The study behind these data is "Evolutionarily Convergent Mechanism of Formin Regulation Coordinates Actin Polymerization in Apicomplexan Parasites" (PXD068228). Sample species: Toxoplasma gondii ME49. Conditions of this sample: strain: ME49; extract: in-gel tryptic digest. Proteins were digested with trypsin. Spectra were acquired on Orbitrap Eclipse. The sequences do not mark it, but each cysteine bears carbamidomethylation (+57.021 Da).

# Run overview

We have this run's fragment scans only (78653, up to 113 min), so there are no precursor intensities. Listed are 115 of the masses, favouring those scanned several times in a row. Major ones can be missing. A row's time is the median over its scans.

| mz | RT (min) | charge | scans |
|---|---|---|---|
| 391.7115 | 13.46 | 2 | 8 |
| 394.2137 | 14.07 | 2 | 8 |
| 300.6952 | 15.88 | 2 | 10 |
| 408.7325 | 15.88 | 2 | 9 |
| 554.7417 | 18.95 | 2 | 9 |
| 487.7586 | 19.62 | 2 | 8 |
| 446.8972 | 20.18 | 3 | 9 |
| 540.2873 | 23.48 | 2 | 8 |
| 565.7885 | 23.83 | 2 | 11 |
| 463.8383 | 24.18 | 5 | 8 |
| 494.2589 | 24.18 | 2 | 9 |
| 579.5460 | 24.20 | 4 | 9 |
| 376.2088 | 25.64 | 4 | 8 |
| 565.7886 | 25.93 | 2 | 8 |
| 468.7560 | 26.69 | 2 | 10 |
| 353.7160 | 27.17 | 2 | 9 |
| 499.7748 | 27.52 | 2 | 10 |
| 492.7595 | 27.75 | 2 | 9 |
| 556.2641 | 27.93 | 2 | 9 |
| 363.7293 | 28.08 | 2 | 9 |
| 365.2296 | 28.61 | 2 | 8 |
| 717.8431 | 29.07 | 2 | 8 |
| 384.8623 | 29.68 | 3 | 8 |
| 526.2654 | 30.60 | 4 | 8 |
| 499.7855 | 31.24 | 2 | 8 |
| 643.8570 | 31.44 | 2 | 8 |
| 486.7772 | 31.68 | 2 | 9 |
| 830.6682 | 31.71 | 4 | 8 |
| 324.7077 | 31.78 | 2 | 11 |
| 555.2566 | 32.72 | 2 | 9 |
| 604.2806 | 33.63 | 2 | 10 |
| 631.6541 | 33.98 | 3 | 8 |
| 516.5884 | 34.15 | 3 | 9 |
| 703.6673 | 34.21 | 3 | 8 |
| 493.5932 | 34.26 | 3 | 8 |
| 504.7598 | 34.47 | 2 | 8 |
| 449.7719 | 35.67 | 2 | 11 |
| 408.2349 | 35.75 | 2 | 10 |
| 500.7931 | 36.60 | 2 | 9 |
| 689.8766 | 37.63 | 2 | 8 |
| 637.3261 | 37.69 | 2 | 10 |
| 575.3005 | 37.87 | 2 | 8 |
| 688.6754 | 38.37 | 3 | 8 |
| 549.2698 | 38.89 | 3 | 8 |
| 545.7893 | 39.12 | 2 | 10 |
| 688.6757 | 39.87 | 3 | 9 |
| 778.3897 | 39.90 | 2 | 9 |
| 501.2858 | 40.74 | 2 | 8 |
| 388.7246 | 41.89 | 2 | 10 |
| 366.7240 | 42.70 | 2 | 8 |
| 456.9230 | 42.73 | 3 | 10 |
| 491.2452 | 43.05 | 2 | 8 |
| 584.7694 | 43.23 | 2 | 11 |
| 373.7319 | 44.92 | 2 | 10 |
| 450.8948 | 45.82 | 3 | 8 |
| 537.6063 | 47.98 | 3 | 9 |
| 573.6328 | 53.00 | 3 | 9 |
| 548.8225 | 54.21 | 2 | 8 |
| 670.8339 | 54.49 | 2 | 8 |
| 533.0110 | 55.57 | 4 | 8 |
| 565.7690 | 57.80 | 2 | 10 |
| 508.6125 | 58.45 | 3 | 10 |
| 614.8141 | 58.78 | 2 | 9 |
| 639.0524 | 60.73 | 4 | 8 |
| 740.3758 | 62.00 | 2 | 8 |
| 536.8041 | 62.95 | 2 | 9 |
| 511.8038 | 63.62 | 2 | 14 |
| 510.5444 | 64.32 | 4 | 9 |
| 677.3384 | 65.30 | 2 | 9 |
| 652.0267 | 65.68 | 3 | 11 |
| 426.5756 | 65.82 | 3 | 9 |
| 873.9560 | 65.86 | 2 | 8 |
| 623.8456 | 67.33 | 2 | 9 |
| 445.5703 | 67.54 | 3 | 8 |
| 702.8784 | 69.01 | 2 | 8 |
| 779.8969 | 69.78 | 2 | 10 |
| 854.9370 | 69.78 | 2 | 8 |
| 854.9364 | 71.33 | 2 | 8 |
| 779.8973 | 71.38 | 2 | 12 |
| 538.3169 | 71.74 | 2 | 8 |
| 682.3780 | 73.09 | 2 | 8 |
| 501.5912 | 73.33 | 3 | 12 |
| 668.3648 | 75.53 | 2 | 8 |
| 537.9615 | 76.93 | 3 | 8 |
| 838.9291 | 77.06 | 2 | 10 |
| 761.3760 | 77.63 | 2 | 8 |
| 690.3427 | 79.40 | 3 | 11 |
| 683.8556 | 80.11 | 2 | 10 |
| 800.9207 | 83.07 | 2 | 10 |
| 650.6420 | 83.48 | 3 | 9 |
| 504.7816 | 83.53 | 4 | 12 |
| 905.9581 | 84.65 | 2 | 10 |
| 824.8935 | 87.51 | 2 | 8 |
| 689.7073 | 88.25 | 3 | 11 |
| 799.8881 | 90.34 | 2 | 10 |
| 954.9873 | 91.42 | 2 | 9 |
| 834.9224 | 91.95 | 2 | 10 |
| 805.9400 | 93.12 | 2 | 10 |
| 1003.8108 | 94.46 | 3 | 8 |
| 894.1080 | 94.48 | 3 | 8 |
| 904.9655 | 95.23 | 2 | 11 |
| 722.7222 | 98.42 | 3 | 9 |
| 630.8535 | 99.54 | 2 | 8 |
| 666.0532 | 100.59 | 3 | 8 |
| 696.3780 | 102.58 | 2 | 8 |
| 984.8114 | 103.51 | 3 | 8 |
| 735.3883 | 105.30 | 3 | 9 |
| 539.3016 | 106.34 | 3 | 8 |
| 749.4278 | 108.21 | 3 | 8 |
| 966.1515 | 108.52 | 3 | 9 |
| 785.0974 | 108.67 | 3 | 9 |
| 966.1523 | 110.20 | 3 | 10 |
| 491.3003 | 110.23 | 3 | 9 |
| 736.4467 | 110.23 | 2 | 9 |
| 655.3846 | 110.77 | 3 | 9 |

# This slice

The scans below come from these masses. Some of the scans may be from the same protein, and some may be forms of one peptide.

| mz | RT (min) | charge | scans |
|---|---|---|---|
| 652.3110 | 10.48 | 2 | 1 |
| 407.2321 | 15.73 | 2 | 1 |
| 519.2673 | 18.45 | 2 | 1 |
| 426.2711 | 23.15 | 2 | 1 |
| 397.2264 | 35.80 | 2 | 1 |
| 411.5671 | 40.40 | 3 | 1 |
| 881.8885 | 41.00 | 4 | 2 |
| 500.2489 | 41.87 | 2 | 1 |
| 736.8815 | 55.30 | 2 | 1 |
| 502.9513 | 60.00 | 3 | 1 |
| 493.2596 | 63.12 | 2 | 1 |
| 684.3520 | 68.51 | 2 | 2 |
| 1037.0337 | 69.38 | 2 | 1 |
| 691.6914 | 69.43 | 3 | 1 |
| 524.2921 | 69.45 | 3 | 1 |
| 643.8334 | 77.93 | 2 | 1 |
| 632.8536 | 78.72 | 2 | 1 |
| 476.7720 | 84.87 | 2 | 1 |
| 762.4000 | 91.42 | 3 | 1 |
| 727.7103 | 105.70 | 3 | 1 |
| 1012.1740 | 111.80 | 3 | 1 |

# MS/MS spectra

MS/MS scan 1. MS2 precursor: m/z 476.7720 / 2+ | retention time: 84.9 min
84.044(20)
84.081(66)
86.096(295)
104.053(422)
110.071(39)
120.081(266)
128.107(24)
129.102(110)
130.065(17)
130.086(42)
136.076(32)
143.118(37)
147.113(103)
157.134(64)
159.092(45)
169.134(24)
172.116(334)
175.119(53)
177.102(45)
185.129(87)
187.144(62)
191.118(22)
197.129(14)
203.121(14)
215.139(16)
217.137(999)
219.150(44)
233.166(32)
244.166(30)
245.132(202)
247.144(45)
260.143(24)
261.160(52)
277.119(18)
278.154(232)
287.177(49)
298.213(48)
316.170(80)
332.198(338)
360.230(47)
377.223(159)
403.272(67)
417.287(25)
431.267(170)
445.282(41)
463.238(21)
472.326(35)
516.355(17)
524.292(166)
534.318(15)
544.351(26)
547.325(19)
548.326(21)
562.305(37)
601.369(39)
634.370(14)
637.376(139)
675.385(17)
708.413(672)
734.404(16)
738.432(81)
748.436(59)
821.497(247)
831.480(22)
Assignment: MLALFVMK (0.99)
Source protein: Transcription factor/nuclear export subunit 2 (TGME49_270930, S8F4P7)
Peaks accounted for:
ion	m/z
y1	147.113
y2	278.154
y3	377.223
y4	524.292
y5	637.376
y6	708.413
y7	821.497
b2	245.132
b3	316.170
b6	675.385
y1-H2O	129.102
y1-NH3	130.086
y2-H2O	260.143
a2	217.137
LA-CO internal	157.134
LA internal	185.129
FV-CO internal	219.150
LF-CO internal	233.166
FV internal	247.144
LF internal	261.160
LAL internal	298.213
ALF internal	332.198
LFV internal	360.230
ALFV internal	431.267
LALF internal	445.282
imm K-NH3	84.081
imm L/I	86.096
imm M	104.053
imm F	120.081

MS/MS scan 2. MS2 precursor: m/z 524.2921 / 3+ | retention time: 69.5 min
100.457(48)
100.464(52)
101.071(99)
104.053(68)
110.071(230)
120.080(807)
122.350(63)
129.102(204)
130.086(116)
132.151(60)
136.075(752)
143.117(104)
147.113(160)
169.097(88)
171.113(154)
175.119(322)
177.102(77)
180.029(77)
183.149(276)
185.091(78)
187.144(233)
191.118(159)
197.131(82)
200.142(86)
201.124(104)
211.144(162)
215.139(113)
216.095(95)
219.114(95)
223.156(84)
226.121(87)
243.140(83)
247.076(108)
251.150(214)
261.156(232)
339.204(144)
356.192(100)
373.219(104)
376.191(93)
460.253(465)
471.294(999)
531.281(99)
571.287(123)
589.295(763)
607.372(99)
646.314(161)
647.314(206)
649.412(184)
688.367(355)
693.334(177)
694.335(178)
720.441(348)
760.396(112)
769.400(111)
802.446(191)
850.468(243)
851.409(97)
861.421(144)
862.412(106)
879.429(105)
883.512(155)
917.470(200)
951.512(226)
Assignment: LHATLLAYVESPTR (0.99)
Source protein: Transcription factor/nuclear export subunit 2 (TGME49_270930, S8F4P7)
Peaks accounted for:
ion	m/z
y1	175.119
y3	373.219
y4	460.253
y5	589.295
y6	688.367
b2	251.150
b6	649.412
b7	720.441
b8	883.512
y3-NH3	356.192
y5-H2O	571.287
a2	223.156
imm H	110.071
imm Y	136.075

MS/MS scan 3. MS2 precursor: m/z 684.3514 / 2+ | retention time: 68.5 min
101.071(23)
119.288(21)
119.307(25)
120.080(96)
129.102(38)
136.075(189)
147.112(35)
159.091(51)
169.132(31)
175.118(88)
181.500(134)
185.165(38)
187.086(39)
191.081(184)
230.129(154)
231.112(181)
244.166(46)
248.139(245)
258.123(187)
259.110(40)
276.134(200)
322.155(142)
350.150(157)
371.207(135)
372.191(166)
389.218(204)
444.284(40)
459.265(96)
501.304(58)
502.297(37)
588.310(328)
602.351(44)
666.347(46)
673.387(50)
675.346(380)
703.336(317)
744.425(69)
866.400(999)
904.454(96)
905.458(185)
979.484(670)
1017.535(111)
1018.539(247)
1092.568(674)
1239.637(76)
Assignment: QFLLYDEQGVR (0.99)
Source protein: Transcription factor/nuclear export subunit 2 (TGME49_270930, S8F4P7)
Peaks accounted for:
ion	m/z
y1	175.118
y4	459.265
y5	588.310
y6	703.336
y7	866.400
y8	979.484
y9	1092.568
y10	1239.637
b2	276.134
b3	389.218
b4	502.297
b2-H2O	258.123
b2-NH3	259.110
b3-H2O	371.207
b3-NH3	372.191
a1	101.071
a2	248.139
precursor-H2O 2+	675.346
imm F	120.080
imm Y	136.075

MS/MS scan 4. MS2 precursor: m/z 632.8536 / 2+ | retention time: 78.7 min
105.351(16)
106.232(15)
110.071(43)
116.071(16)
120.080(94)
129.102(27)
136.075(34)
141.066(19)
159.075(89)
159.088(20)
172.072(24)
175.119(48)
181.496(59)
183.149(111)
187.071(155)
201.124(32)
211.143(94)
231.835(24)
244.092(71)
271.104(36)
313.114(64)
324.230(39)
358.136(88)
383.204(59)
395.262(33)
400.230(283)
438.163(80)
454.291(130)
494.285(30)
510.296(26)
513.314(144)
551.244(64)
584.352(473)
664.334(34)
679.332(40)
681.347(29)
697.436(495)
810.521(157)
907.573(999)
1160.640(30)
Assignment: DAGNPLLALPGAR (0.99)
Source protein: Transcription factor/nuclear export subunit 2 (TGME49_270930, S8F4P7)
Peaks accounted for:
ion	m/z
y1	175.119
y4	400.230
y5	513.314
y6	584.352
y7	697.436
y8	810.521
y9	907.573
y9 2+	454.291
b2	187.071
b3	244.092
b4	358.136
y4-NH3	383.204
b5-NH3	438.163
b6-NH3	551.244
b7-NH3	664.334
a2	159.075
GN internal	172.072
PL-CO internal	183.149
PL internal	211.143
PLL internal	324.230
PLLA internal	395.262

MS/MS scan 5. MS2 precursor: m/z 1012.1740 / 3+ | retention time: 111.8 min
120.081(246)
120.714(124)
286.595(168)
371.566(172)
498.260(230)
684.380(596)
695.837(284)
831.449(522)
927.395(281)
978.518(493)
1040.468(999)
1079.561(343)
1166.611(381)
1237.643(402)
Assignment: APCSPEAVDIPASLEFIASTFFPQAAAAR (0.90)
Source protein: Transcription factor/nuclear export subunit 2 (TGME49_270930, S8F4P7)
Peaks accounted for:
ion	m/z
y7	684.380
y8	831.449
y9	978.518
y10	1079.561
y11	1166.611
y12	1237.643
b9	927.395
b10	1040.468
PASLE internal	498.260
imm F	120.081

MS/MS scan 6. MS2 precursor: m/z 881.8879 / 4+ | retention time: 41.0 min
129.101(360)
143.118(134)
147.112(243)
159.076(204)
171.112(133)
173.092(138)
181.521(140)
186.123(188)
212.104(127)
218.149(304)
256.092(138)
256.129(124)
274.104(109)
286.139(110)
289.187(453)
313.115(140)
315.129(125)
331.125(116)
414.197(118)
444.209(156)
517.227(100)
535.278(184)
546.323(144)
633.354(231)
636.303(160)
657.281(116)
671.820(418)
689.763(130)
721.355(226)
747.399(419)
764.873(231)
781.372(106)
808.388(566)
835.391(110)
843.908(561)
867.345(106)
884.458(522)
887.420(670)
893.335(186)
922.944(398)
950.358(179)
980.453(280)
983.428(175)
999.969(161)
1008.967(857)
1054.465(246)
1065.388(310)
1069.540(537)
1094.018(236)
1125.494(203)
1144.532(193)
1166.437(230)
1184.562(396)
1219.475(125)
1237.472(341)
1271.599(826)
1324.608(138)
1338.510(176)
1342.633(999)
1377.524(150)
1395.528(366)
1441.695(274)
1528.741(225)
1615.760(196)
Assignment: GKEDSSCEGDTATGLGDASASSVASDGQHNSSGIAAK (0.99)
Source protein: Transcription factor/nuclear export subunit 2 (TGME49_270930, S8F4P7)
Peaks accounted for:
ion	m/z
y1	147.112
y2	218.149
y3	289.187
y6	546.323
y7	633.354
y8	747.399
y9	884.458
y11	1069.540
y11 2+	535.278
y12	1184.562
y13	1271.599
y13 2+	636.303
y14	1342.633
y14 2+	671.820
y15	1441.695
y15 2+	721.355
y16	1528.741
y16 2+	764.873
y17	1615.760
y17 2+	808.388
y18 2+	843.908
y19 2+	887.420
y20 2+	922.944
y21 2+	980.453
y22 2+	1008.967
y24 2+	1094.018
y25 2+	1144.532
b2	186.123
b5	517.227
b8	893.335
b9	950.358
b10	1065.388
b11	1166.437
b12	1237.472
b13	1338.510
b14	1395.528
y1-H2O	129.101
y14-H2O	1324.608
y18-NH3 2+	835.391
y22-H2O 2+	999.969
b14-H2O	1377.524
b14-NH3 2+	689.763
b18-H2O 2+	867.345
GL-CO internal	143.118
TG internal	159.076
GL internal	171.112
TA internal	173.092
GDT-H2O internal	256.092
GDT internal	274.104
LGD internal	286.139
GDAS internal	331.125

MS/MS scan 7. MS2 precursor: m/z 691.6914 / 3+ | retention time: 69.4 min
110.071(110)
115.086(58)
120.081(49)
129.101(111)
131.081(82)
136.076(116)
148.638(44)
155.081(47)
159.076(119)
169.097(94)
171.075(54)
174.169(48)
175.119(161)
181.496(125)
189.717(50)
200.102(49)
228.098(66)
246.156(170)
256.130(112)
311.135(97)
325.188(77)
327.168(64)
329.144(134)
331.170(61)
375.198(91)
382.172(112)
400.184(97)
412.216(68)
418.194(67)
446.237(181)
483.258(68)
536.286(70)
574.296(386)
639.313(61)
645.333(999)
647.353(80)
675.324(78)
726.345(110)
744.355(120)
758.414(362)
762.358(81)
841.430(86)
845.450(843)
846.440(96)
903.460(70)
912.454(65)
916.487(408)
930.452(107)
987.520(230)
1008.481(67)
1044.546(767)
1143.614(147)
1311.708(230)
Assignment: SASTASGLSPAVGAASLAQAEAR (0.99)
Source protein: Transcription factor/nuclear export subunit 2 (TGME49_270930, S8F4P7)
Peaks accounted for:
ion	m/z
y1	175.119
y2	246.156
y3	375.198
y4	446.237
y5	574.296
y6	645.333
y7	758.414
y8	845.450
y9	916.487
y10	987.520
y11	1044.546
y12	1143.614
y14	1311.708
b2	159.076
b5	418.194
b8	675.324
b9	762.358
b11	930.452
y14-H2O 2+	647.353
b3-H2O	228.098
b4-H2O	329.144
b5-H2O	400.184
b9-H2O	744.355
b11-H2O	912.454
a2	131.081
PA internal	169.097
AQ internal	200.102
SPA internal	256.130
PAVG internal	325.188

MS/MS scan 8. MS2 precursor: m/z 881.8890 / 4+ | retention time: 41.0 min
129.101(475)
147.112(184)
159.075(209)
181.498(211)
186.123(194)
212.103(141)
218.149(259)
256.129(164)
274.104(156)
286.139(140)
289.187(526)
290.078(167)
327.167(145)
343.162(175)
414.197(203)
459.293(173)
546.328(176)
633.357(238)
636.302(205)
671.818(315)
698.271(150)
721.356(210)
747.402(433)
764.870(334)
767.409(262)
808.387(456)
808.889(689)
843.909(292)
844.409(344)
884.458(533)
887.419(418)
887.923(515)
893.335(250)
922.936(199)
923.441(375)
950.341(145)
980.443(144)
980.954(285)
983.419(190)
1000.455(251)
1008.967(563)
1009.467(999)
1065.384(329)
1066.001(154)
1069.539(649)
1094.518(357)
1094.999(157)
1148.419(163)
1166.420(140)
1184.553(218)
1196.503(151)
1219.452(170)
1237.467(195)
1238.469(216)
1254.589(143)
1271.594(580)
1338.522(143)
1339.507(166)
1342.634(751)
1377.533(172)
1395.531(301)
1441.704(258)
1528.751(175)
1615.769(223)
Same precursor as scan 6 and at about the same time. The peaks in common include that scan's y16 2+, y17, y17 2+, y18 2+, y19 2+, y20 2+, y21 2+ and y22 2+.
Assignment: GKEDSSCEGDTATGLGDASASSVASDGQHNSSGIAAK (0.99)
Source protein: Transcription factor/nuclear export subunit 2 (TGME49_270930, S8F4P7)
Peaks accounted for:
ion	m/z
y1	147.112
y2	218.149
y3	289.187
y5	459.293
y6	546.328
y7	633.357
y8	747.402
y9	884.458
y11	1069.539
y12	1184.553
y13	1271.594
y13 2+	636.302
y14	1342.634
y14 2+	671.818
y15	1441.704
y15 2+	721.356
y16	1528.751
y16 2+	764.870
y17	1615.769
y17 2+	808.387
y18 2+	843.909
y19 2+	887.419
y20 2+	922.936
y21 2+	980.443
y22 2+	1008.967
b2	186.123
b8	893.335
b9	950.341
b10	1065.384
b11	1166.420
b12	1237.467
b13	1338.522
b14	1395.531
b14 2+	698.271
y1-H2O	129.101
y13-NH3	1254.589
y22-NH3 2+	1000.455
b11-H2O	1148.419
b12-H2O	1219.452
b14-H2O	1377.533
TG internal	159.075
GDT internal	274.104
LGD internal	286.139
CE internal	290.078
GLGD internal	343.162
y17 2+ 13C	808.889
y18 2+ 13C	844.409
y19 2+ 13C	887.923
y20 2+ 13C	923.441
y22 2+ 13C	1009.467
b12 13C	1238.469

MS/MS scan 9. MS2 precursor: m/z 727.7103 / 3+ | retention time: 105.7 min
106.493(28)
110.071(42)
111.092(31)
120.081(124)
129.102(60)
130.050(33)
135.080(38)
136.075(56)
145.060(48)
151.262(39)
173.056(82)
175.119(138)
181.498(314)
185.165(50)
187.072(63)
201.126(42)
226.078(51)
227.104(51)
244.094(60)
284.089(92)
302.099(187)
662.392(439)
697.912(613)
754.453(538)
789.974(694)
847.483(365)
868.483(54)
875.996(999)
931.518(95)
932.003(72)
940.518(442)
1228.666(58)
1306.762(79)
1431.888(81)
Assignment: DGEEGDALAPEVVALEAALRR (0.90)
Source protein: Transcription factor/nuclear export subunit 2 (TGME49_270930, S8F4P7)
Peaks accounted for:
ion	m/z
y1	175.119
y12 2+	662.392
y13 2+	697.912
y14 2+	754.453
y15 2+	789.974
y16 2+	847.483
y17 2+	875.996
y18 2+	940.518
b2	173.056
b3	302.099
y12-NH3	1306.762
y18-H2O 2+	931.518
y18-NH3 2+	932.003
b3-H2O	284.089
a2	145.060
GE internal	187.072
PE internal	227.104
GDA internal	244.094

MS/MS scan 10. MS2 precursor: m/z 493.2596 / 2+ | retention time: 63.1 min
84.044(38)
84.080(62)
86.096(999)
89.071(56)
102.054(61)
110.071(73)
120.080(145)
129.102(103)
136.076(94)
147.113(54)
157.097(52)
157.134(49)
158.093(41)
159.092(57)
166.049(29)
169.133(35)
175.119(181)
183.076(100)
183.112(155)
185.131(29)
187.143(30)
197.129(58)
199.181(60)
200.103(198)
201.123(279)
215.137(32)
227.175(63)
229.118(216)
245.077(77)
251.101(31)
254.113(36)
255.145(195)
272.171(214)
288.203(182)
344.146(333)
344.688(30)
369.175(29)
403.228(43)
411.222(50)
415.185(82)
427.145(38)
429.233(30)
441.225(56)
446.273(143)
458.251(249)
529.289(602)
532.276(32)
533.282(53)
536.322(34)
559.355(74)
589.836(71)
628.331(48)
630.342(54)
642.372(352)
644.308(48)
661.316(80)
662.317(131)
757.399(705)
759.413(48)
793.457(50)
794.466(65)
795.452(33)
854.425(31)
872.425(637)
Assignment: LDDLAWPR (0.99)
Source protein: Transcription factor/nuclear export subunit 2 (TGME49_270930, S8F4P7)
Peaks accounted for:
ion	m/z
y1	175.119
y2	272.171
y3	458.251
y4	529.289
y5	642.372
y6	757.399
y7	872.425
b2	229.118
b3	344.146
y1-NH3	158.093
y2-NH3	255.145
y3-NH3	441.225
a2	201.123
DDLA internal	415.185
imm L/I	86.096
imm W	159.092

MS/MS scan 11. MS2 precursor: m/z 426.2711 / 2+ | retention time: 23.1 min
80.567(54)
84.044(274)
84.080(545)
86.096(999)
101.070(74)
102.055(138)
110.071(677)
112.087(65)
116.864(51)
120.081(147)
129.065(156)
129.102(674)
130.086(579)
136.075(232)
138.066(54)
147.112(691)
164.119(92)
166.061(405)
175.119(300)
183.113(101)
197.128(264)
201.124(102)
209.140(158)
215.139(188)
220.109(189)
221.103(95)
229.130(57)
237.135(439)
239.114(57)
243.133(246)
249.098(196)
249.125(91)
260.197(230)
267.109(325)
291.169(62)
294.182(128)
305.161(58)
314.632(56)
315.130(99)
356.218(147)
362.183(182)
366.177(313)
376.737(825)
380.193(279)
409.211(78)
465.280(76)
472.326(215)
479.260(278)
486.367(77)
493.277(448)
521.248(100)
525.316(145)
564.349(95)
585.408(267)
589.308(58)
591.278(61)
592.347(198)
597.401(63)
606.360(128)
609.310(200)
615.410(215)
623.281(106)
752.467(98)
Assignment: VHELLIK (0.99)
Source protein: Transcription factor/nuclear export subunit 2 (TGME49_270930, S8F4P7)
Peaks accounted for:
ion	m/z
y1	147.112
y2	260.197
y4	486.367
y5	615.410
y6	752.467
y6 2+	376.737
b2	237.135
b3	366.177
b4	479.260
b5	592.347
y1-H2O	129.102
y1-NH3	130.086
y5-H2O	597.401
a2	209.140
a5	564.349
EL-CO internal	215.139
HE-CO internal	239.114
EL internal	243.133
HE-H2O internal	249.098
HE internal	267.109
ELL internal	356.218
HEL-H2O internal	362.183
HEL internal	380.193
HELL internal	493.277
imm E-H2O	84.044
imm K-NH3	84.080
imm L/I	86.096
imm E	102.055
imm H	110.071

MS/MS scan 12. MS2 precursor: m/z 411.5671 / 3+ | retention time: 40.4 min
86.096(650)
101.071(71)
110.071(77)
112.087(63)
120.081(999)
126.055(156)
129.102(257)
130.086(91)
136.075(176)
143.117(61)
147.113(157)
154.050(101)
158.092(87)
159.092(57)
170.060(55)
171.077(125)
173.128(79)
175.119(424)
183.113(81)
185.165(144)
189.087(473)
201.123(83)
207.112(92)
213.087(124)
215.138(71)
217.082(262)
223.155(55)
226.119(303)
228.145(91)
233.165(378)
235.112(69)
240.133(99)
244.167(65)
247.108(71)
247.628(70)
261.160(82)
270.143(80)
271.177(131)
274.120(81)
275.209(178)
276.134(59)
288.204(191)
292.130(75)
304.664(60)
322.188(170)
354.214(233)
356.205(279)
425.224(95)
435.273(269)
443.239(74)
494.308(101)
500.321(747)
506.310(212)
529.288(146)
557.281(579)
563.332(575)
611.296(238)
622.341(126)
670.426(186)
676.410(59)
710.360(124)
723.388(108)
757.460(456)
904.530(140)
Assignment: RAQSNLGAFLR (0.99)
Source protein: Transcription factor/nuclear export subunit 2 (TGME49_270930, S8F4P7)
Peaks accounted for:
ion	m/z
y1	175.119
y2	288.204
y3	435.273
y4	506.310
y5	563.332
y6	676.410
b2	228.145
b3	356.205
b4	443.239
b5	557.281
y1-NH3	158.092
y2-NH3	271.177
b4-H2O	425.224
b7-NH3	710.360
a5	529.288
FL-CO internal	233.165
FL internal	261.160
GAF internal	276.134
imm L/I	86.096
imm Q	101.071
imm R-NH3	112.087
imm F	120.081

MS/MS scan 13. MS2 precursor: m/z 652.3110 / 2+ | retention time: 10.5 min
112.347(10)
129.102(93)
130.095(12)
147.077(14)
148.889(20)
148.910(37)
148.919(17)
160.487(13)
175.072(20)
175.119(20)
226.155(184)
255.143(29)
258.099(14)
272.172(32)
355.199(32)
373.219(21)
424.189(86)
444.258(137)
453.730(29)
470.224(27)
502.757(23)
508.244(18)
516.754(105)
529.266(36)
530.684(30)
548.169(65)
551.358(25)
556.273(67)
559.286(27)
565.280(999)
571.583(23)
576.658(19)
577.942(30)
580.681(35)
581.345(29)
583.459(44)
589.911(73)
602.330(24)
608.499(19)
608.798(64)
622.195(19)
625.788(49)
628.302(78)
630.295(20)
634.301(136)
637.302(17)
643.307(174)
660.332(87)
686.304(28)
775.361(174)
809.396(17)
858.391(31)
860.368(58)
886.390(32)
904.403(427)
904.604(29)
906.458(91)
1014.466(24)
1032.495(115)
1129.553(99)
Assignment: SSPKEDTDATPR (0.99)
Source protein: Transcription factor/nuclear export subunit 2 (TGME49_270930, S8F4P7)
Peaks accounted for:
ion	m/z
y1	175.119
y2	272.172
y3	373.219
y4	444.258
y5	559.286
y6	660.332
y7	775.361
y8	904.403
y9	1032.495
y9 2+	516.754
y10	1129.553
y10 2+	565.280
y11 2+	608.798
b2	175.072
b5	529.266
b8	860.368
y2-NH3	255.143
y8-H2O	886.390
y9-NH3 2+	508.244
y10-H2O 2+	556.273
a2	147.077
precursor-H2O 2+	643.307
PK internal	226.155
PKE internal	355.199
PKED internal	470.224
PKEDTD internal	686.304

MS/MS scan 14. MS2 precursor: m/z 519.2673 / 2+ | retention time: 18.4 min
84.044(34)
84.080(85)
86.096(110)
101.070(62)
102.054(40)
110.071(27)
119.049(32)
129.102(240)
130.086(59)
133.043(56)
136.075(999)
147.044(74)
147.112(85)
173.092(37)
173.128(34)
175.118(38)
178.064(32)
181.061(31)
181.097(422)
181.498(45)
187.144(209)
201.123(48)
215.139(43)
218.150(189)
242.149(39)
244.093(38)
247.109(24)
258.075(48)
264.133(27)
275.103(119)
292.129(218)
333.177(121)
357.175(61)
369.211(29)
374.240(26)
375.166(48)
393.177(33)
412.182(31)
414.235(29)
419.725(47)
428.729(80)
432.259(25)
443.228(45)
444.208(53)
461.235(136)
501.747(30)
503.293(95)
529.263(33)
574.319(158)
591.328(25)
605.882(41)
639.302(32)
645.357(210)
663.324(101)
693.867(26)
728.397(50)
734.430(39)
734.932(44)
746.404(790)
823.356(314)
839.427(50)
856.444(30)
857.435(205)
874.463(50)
Assignment: YQTALQDAK (0.99)
Source protein: Transcription factor/nuclear export subunit 2 (TGME49_270930, S8F4P7)
Peaks accounted for:
ion	m/z
y1	147.112
y2	218.150
y3	333.177
y4	461.235
y5	574.319
y6	645.357
y7	746.404
y8	874.463
b2	292.129
b3	393.177
y1-H2O	129.102
y1-NH3	130.086
y2-NH3	201.123
y4-H2O	443.228
y4-NH3	444.208
y7-H2O	728.397
y8-NH3	857.435
y8-H2O 2+	428.729
b2-NH3	275.103
b3-H2O	375.166
a2	264.133
TA internal	173.092
LQ internal	242.149
QD internal	244.093
LQD internal	357.175
QTAL internal	414.235
imm Q-NH3	84.044
imm K-NH3	84.080
imm L/I	86.096
imm Q	101.070
imm Y	136.075

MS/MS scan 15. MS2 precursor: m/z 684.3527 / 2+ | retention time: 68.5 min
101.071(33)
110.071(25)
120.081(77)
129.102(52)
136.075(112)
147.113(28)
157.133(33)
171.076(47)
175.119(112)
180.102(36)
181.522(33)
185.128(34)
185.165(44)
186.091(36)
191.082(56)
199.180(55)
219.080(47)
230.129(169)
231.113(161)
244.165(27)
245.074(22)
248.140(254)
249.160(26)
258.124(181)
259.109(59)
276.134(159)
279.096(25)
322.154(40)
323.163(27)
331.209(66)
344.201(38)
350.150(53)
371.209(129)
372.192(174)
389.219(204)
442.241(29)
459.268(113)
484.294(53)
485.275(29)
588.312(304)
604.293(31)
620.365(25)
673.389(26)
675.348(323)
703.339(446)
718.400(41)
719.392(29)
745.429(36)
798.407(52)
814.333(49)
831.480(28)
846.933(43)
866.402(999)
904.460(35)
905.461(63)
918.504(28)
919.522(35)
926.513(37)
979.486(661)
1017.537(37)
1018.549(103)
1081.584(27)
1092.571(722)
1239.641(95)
The same precursor as scan 3 and at about the same time. Shared peaks include that scan's y1, y4, y5, y6, y7, y8, y9 and y10.
Assignment: QFLLYDEQGVR (0.99)
Source protein: Transcription factor/nuclear export subunit 2 (TGME49_270930, S8F4P7)
Peaks accounted for:
ion	m/z
y1	175.119
y3	331.209
y4	459.268
y5	588.312
y6	703.339
y7	866.402
y8	979.486
y9	1092.571
y10	1239.641
b2	276.134
b3	389.219
y4-NH3	442.241
b2-H2O	258.124
b2-NH3	259.109
b3-H2O	371.209
b3-NH3	372.192
b4-H2O	484.294
b4-NH3	485.275
a1	101.071
a2	248.140
precursor-H2O 2+	675.348
YD internal	279.096
imm F	120.081
imm Y	136.075

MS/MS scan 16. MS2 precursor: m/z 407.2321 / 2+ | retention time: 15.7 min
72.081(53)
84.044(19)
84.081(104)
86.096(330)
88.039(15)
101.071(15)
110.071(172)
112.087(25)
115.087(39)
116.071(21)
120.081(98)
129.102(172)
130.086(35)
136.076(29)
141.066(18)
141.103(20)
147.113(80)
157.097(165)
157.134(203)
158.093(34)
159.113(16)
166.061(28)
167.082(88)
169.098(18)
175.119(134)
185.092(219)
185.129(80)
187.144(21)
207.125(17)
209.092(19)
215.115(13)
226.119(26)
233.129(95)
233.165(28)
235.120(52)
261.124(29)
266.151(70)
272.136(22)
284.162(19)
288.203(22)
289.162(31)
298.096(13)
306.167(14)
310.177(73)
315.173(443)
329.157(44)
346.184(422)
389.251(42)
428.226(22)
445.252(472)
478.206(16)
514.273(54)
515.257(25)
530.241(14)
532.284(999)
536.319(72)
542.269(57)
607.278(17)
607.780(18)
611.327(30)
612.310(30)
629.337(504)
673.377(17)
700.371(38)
Assignment: LAPSVGGGR (0.99)
Source protein: Transcription factor/nuclear export subunit 2 (TGME49_270930, S8F4P7)
Peaks accounted for:
ion	m/z
y1	175.119
y3	289.162
y4	346.184
y5	445.252
y6	532.284
y7	629.337
y7 2+	315.173
y8	700.371
b2	185.129
y1-NH3	158.093
y2-NH3	215.115
y3-NH3	272.136
y4-NH3	329.157
y5-NH3	428.226
y6-H2O	514.273
y6-NH3	515.257
y7-H2O	611.327
y7-NH3	612.310
y7-H2O 2+	306.167
a2	157.134
VG-CO internal	129.102
AP-CO internal	141.103
VG internal	157.097
PS-H2O internal	167.082
AP internal	169.098
PS internal	185.092
PSV-H2O internal	266.151
PSV internal	284.162
imm V	72.081
imm L/I	86.096
imm R-NH3	112.087

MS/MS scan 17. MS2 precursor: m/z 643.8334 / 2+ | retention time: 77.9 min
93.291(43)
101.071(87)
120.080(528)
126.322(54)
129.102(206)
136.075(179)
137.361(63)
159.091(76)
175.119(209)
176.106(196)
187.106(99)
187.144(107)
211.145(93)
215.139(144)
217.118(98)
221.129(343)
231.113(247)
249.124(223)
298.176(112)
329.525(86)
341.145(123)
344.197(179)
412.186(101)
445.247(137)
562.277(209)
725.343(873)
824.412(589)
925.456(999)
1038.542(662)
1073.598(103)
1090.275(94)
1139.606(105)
Assignment: FTLTVYNLCR (0.99)
Source protein: Transcription factor/nuclear export subunit 2 (TGME49_270930, S8F4P7)
Peaks accounted for:
ion	m/z
y1	175.119
y4	562.277
y5	725.343
y6	824.412
y7	925.456
y8	1038.542
b2	249.124
b2-H2O	231.113
b3-H2O	344.197
b4-H2O	445.247
a2	221.129
TL-CO internal	187.144
TL internal	215.139
imm F	120.080
imm Y	136.075

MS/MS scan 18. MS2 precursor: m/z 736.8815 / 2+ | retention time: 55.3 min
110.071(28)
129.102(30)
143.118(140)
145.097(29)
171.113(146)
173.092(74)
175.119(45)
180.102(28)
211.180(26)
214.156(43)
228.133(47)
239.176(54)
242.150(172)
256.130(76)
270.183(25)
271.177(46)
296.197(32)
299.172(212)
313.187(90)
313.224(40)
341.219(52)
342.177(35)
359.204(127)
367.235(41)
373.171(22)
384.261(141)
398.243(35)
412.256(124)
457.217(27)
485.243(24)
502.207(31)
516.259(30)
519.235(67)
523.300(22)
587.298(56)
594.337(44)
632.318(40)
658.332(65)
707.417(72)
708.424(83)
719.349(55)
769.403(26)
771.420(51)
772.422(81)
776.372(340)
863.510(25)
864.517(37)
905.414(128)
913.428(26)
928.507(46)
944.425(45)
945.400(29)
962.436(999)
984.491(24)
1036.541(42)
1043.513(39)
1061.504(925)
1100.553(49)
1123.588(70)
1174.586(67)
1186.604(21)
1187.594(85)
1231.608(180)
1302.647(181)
Assignment: AVAGIVGEGSLCPSR (0.99)
Source protein: Transcription factor/nuclear export subunit 2 (TGME49_270930, S8F4P7)
Peaks accounted for:
ion	m/z
y1	175.119
y3	359.204
y4	519.235
y5	632.318
y6	719.349
y7	776.372
y8	905.414
y9	962.436
y10	1061.504
y11	1174.586
y12	1231.608
y13	1302.647
b2	171.113
b3	242.150
b4	299.172
b5	412.256
y3-NH3	342.177
y4-NH3	502.207
y9-H2O	944.425
y9-NH3	945.400
a2	143.118
a3	214.156
a4	271.177
a5	384.261
VAG internal	228.133
GIV internal	270.183
VAGI internal	341.219
Looks chimeric with: TALSGDGVLAAPM[+15.9949]PR, charge 2, m/z 736.38; its peaks: b2 173.092, y4 516.259, y5 587.298, y6 658.332, y7 771.420

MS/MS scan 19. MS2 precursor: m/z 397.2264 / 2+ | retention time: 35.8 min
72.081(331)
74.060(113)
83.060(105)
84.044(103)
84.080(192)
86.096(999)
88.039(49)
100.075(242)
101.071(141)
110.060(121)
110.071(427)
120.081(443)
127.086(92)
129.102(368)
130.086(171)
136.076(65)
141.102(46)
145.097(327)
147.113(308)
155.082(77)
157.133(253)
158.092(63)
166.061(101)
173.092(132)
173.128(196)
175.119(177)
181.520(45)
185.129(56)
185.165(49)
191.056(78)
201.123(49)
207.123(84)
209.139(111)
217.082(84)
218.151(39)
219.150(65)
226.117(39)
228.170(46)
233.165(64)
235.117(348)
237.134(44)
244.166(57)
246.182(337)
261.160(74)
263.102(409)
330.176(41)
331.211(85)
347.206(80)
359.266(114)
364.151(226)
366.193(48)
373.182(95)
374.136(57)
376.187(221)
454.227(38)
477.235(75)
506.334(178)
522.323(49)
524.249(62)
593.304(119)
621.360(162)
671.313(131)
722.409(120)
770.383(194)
Assignment: ATDFLVK (0.99)
Source protein: Transcription factor/nuclear export subunit 2 (TGME49_270930, S8F4P7)
Peaks accounted for:
ion	m/z
y1	147.113
y2	246.182
y3	359.266
y4	506.334
y5	621.360
y6	722.409
b2	173.092
y1-H2O	129.102
y1-NH3	130.086
y2-H2O	228.170
b2-H2O	155.082
a2	145.097
TDF internal	364.151
DFL internal	376.187
TDFL internal	477.235
imm V	72.081
imm T	74.060
imm K-NH3	84.080
imm L/I	86.096
imm D	88.039
imm F	120.081

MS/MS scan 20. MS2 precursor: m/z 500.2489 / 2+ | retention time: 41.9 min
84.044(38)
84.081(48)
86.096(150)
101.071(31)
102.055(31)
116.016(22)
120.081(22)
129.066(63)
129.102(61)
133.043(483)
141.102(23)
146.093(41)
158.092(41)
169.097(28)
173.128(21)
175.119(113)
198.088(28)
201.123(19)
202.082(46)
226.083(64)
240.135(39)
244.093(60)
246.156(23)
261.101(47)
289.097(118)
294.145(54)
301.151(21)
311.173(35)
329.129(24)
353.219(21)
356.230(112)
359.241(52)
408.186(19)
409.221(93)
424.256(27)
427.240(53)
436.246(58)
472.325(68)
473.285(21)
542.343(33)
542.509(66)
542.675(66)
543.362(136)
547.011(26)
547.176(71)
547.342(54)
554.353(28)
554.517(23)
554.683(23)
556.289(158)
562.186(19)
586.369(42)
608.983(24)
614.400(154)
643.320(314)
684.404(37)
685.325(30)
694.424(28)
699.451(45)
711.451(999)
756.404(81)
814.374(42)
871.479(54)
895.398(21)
Assignment: ENISFYAR (0.99)
Source protein: Transcription factor/nuclear export subunit 2 (TGME49_270930, S8F4P7)
Peaks accounted for:
ion	m/z
y1	175.119
y2	246.156
y3	409.221
y4	556.289
y5	643.320
y6	756.404
b2	244.093
y1-NH3	158.092
b2-H2O	226.083
a1	102.055
imm E-H2O	84.044
imm L/I	86.096
imm F	120.081
Looks chimeric with: GACPAALALR, charge 2, m/z 500.27; its peaks: b2 129.066, b3 289.097, y3 359.241, y4 472.325, y5 543.362, y6 614.400, y7 711.451, y8 871.479

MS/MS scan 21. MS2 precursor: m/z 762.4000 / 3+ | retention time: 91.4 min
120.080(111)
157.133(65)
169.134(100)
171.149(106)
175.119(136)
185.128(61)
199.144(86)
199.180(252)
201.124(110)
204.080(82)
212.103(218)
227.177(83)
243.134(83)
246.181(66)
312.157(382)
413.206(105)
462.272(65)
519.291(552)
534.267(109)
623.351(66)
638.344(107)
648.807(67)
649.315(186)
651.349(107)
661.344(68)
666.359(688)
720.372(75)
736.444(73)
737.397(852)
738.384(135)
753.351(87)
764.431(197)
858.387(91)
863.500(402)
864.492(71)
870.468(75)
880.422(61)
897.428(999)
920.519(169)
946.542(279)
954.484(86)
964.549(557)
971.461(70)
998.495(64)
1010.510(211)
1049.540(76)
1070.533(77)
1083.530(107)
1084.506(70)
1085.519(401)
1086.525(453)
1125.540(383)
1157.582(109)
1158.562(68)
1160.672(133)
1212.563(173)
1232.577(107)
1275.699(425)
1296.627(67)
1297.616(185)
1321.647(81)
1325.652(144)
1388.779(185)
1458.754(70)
Assignment: LLETGHLVTPVDICAFGSSIR (0.90)
Source protein: Transcription factor/nuclear export subunit 2 (TGME49_270930, S8F4P7)
Peaks accounted for:
ion	m/z
y1	175.119
y4	462.272
y5	519.291
y6	666.359
y7	737.397
y8	897.428
y9	1010.510
y10	1125.540
b2	227.177
b6	651.349
b7	764.431
b8	863.500
b9	964.549
b11	1160.672
b12	1275.699
b13	1388.779
y7-NH3	720.372
b9-H2O	946.542
a2	199.180
a6	623.351
VT internal	201.124
LE internal	243.134
PVD internal	312.157
TPVD internal	413.206
imm F	120.080

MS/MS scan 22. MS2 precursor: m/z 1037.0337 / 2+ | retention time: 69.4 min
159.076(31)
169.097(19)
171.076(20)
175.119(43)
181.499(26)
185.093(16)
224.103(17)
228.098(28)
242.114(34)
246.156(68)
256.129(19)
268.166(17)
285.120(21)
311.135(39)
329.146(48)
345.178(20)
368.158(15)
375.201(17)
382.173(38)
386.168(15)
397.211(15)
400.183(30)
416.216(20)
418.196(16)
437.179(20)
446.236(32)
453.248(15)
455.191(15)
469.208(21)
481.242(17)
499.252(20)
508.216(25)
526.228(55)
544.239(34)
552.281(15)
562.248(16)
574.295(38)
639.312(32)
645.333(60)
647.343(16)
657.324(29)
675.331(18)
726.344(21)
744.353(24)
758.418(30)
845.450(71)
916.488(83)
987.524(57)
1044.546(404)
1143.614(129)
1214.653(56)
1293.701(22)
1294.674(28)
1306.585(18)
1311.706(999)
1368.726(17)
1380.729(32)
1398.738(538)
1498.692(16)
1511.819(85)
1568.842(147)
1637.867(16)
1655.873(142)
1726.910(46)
Same neutral mass as scan 7, in a different charge state and at about the same time. Recurring here: scan 7's y6, y7, y8, y9, y10, y11, y12 and y14.
Assignment: SASTASGLSPAVGAASLAQAEAR (0.99)
Source protein: Transcription factor/nuclear export subunit 2 (TGME49_270930, S8F4P7)
Peaks accounted for:
ion	m/z
y1	175.119
y2	246.156
y3	375.201
y4	446.236
y5	574.295
y6	645.333
y7	758.418
y8	845.450
y9	916.488
y10	987.524
y11	1044.546
y12	1143.614
y13	1214.653
y14	1311.706
y15	1398.738
y16	1511.819
y17	1568.842
y18	1655.873
y19	1726.910
b2	159.076
b5	418.196
b7	562.248
b8	675.331
y14-H2O	1293.701
y14-NH3	1294.674
y15-H2O	1380.729
y18-H2O	1637.867
b3-H2O	228.098
b4-H2O	329.146
b5-H2O	400.183
b7-H2O	544.239
b8-H2O	657.324
b9-H2O	744.353
PA internal	169.097
SP internal	185.093
SPA internal	256.129
PAV internal	268.166
SGLS internal	345.178

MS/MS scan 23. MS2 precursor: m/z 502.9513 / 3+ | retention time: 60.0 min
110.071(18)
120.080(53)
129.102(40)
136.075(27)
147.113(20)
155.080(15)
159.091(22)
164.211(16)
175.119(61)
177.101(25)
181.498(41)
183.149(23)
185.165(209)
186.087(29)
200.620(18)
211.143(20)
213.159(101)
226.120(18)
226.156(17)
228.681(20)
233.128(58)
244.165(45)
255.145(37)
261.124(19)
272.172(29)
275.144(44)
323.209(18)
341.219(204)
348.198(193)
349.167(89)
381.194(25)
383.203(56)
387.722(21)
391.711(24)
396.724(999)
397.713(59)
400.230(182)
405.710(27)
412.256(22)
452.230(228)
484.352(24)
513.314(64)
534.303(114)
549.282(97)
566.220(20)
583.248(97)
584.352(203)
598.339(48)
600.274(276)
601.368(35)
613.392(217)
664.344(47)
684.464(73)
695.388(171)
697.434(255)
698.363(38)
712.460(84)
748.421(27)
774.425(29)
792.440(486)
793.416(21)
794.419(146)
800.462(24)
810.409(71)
Relative to scan 4, the neutral mass is about 242.14 Da heavier. The peaks in common include that scan's y1, y4, y5, y6 and y7. Moved by the same mass: scan 4's b4 to 600.274 (b6 here).
Assignment: NKDAGNPLLALPGAR (0.99)
Source protein: Transcription factor/nuclear export subunit 2 (TGME49_270930, S8F4P7)
Peaks accounted for:
ion	m/z
y1	175.119
y4	400.230
y4 2+	200.620
y5	513.314
y6	584.352
y7	697.434
b6	600.274
b7 2+	349.167
b8	810.409
b8 2+	405.710
y4-NH3	383.203
b2-NH3	226.120
b6-NH3	583.248

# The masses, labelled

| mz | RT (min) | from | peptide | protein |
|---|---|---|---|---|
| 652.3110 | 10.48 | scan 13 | SSPKEDTDATPR | Transcription factor/nuclear export subunit 2 (S8F4P7) |
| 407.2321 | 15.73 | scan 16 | LAPSVGGGR | Transcription factor/nuclear export subunit 2 (S8F4P7) |
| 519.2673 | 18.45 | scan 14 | YQTALQDAK | Transcription factor/nuclear export subunit 2 (S8F4P7) |
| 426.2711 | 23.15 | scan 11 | VHELLIK | Transcription factor/nuclear export subunit 2 (S8F4P7) |
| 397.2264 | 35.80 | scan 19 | ATDFLVK | Transcription factor/nuclear export subunit 2 (S8F4P7) |
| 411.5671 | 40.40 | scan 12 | RAQSNLGAFLR | Transcription factor/nuclear export subunit 2 (S8F4P7) |
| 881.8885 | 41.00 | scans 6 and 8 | GKEDSSCEGDTATGLGDASASSVASDGQHNSSGIAAK | Transcription factor/nuclear export subunit 2 (S8F4P7) |
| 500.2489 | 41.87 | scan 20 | ENISFYAR | Transcription factor/nuclear export subunit 2 (S8F4P7) |
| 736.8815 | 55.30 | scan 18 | AVAGIVGEGSLCPSR | Transcription factor/nuclear export subunit 2 (S8F4P7) |
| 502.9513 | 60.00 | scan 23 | NKDAGNPLLALPGAR | Transcription factor/nuclear export subunit 2 (S8F4P7) |
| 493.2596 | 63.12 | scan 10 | LDDLAWPR | Transcription factor/nuclear export subunit 2 (S8F4P7) |
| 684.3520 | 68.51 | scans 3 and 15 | QFLLYDEQGVR | Transcription factor/nuclear export subunit 2 (S8F4P7) |
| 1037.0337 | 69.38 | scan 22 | SASTASGLSPAVGAASLAQAEAR | Transcription factor/nuclear export subunit 2 (S8F4P7) |
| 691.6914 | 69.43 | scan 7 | SASTASGLSPAVGAASLAQAEAR | Transcription factor/nuclear export subunit 2 (S8F4P7) |
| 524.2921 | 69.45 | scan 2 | LHATLLAYVESPTR | Transcription factor/nuclear export subunit 2 (S8F4P7) |
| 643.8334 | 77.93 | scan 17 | FTLTVYNLCR | Transcription factor/nuclear export subunit 2 (S8F4P7) |
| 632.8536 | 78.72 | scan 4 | DAGNPLLALPGAR | Transcription factor/nuclear export subunit 2 (S8F4P7) |
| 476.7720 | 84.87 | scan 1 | MLALFVMK | Transcription factor/nuclear export subunit 2 (S8F4P7) |
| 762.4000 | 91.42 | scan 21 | LLETGHLVTPVDICAFGSSIR | Transcription factor/nuclear export subunit 2 (S8F4P7) |
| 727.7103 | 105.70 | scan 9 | DGEEGDALAPEVVALEAALRR | Transcription factor/nuclear export subunit 2 (S8F4P7) |
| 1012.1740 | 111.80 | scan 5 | APCSPEAVDIPASLEFIASTFFPQAAAAR | Transcription factor/nuclear export subunit 2 (S8F4P7) |

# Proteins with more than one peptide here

- Scans 1, 2, 3, 4, 5, 6, 7, 8, 9, 10, 11, 12, 13, 14, 15, 16, 17, 18, 19, 20, 21, 22 and 23: 20 peptides of Transcription factor/nuclear export subunit 2 (TGME49_270930, S8F4P7). These scans cover residues 48-70, 189-195, 260-329, 334-362, 441-489, 492-498, 505-536, 545-559, 670-677, 707-715 and 935-960 of its 3000 residues.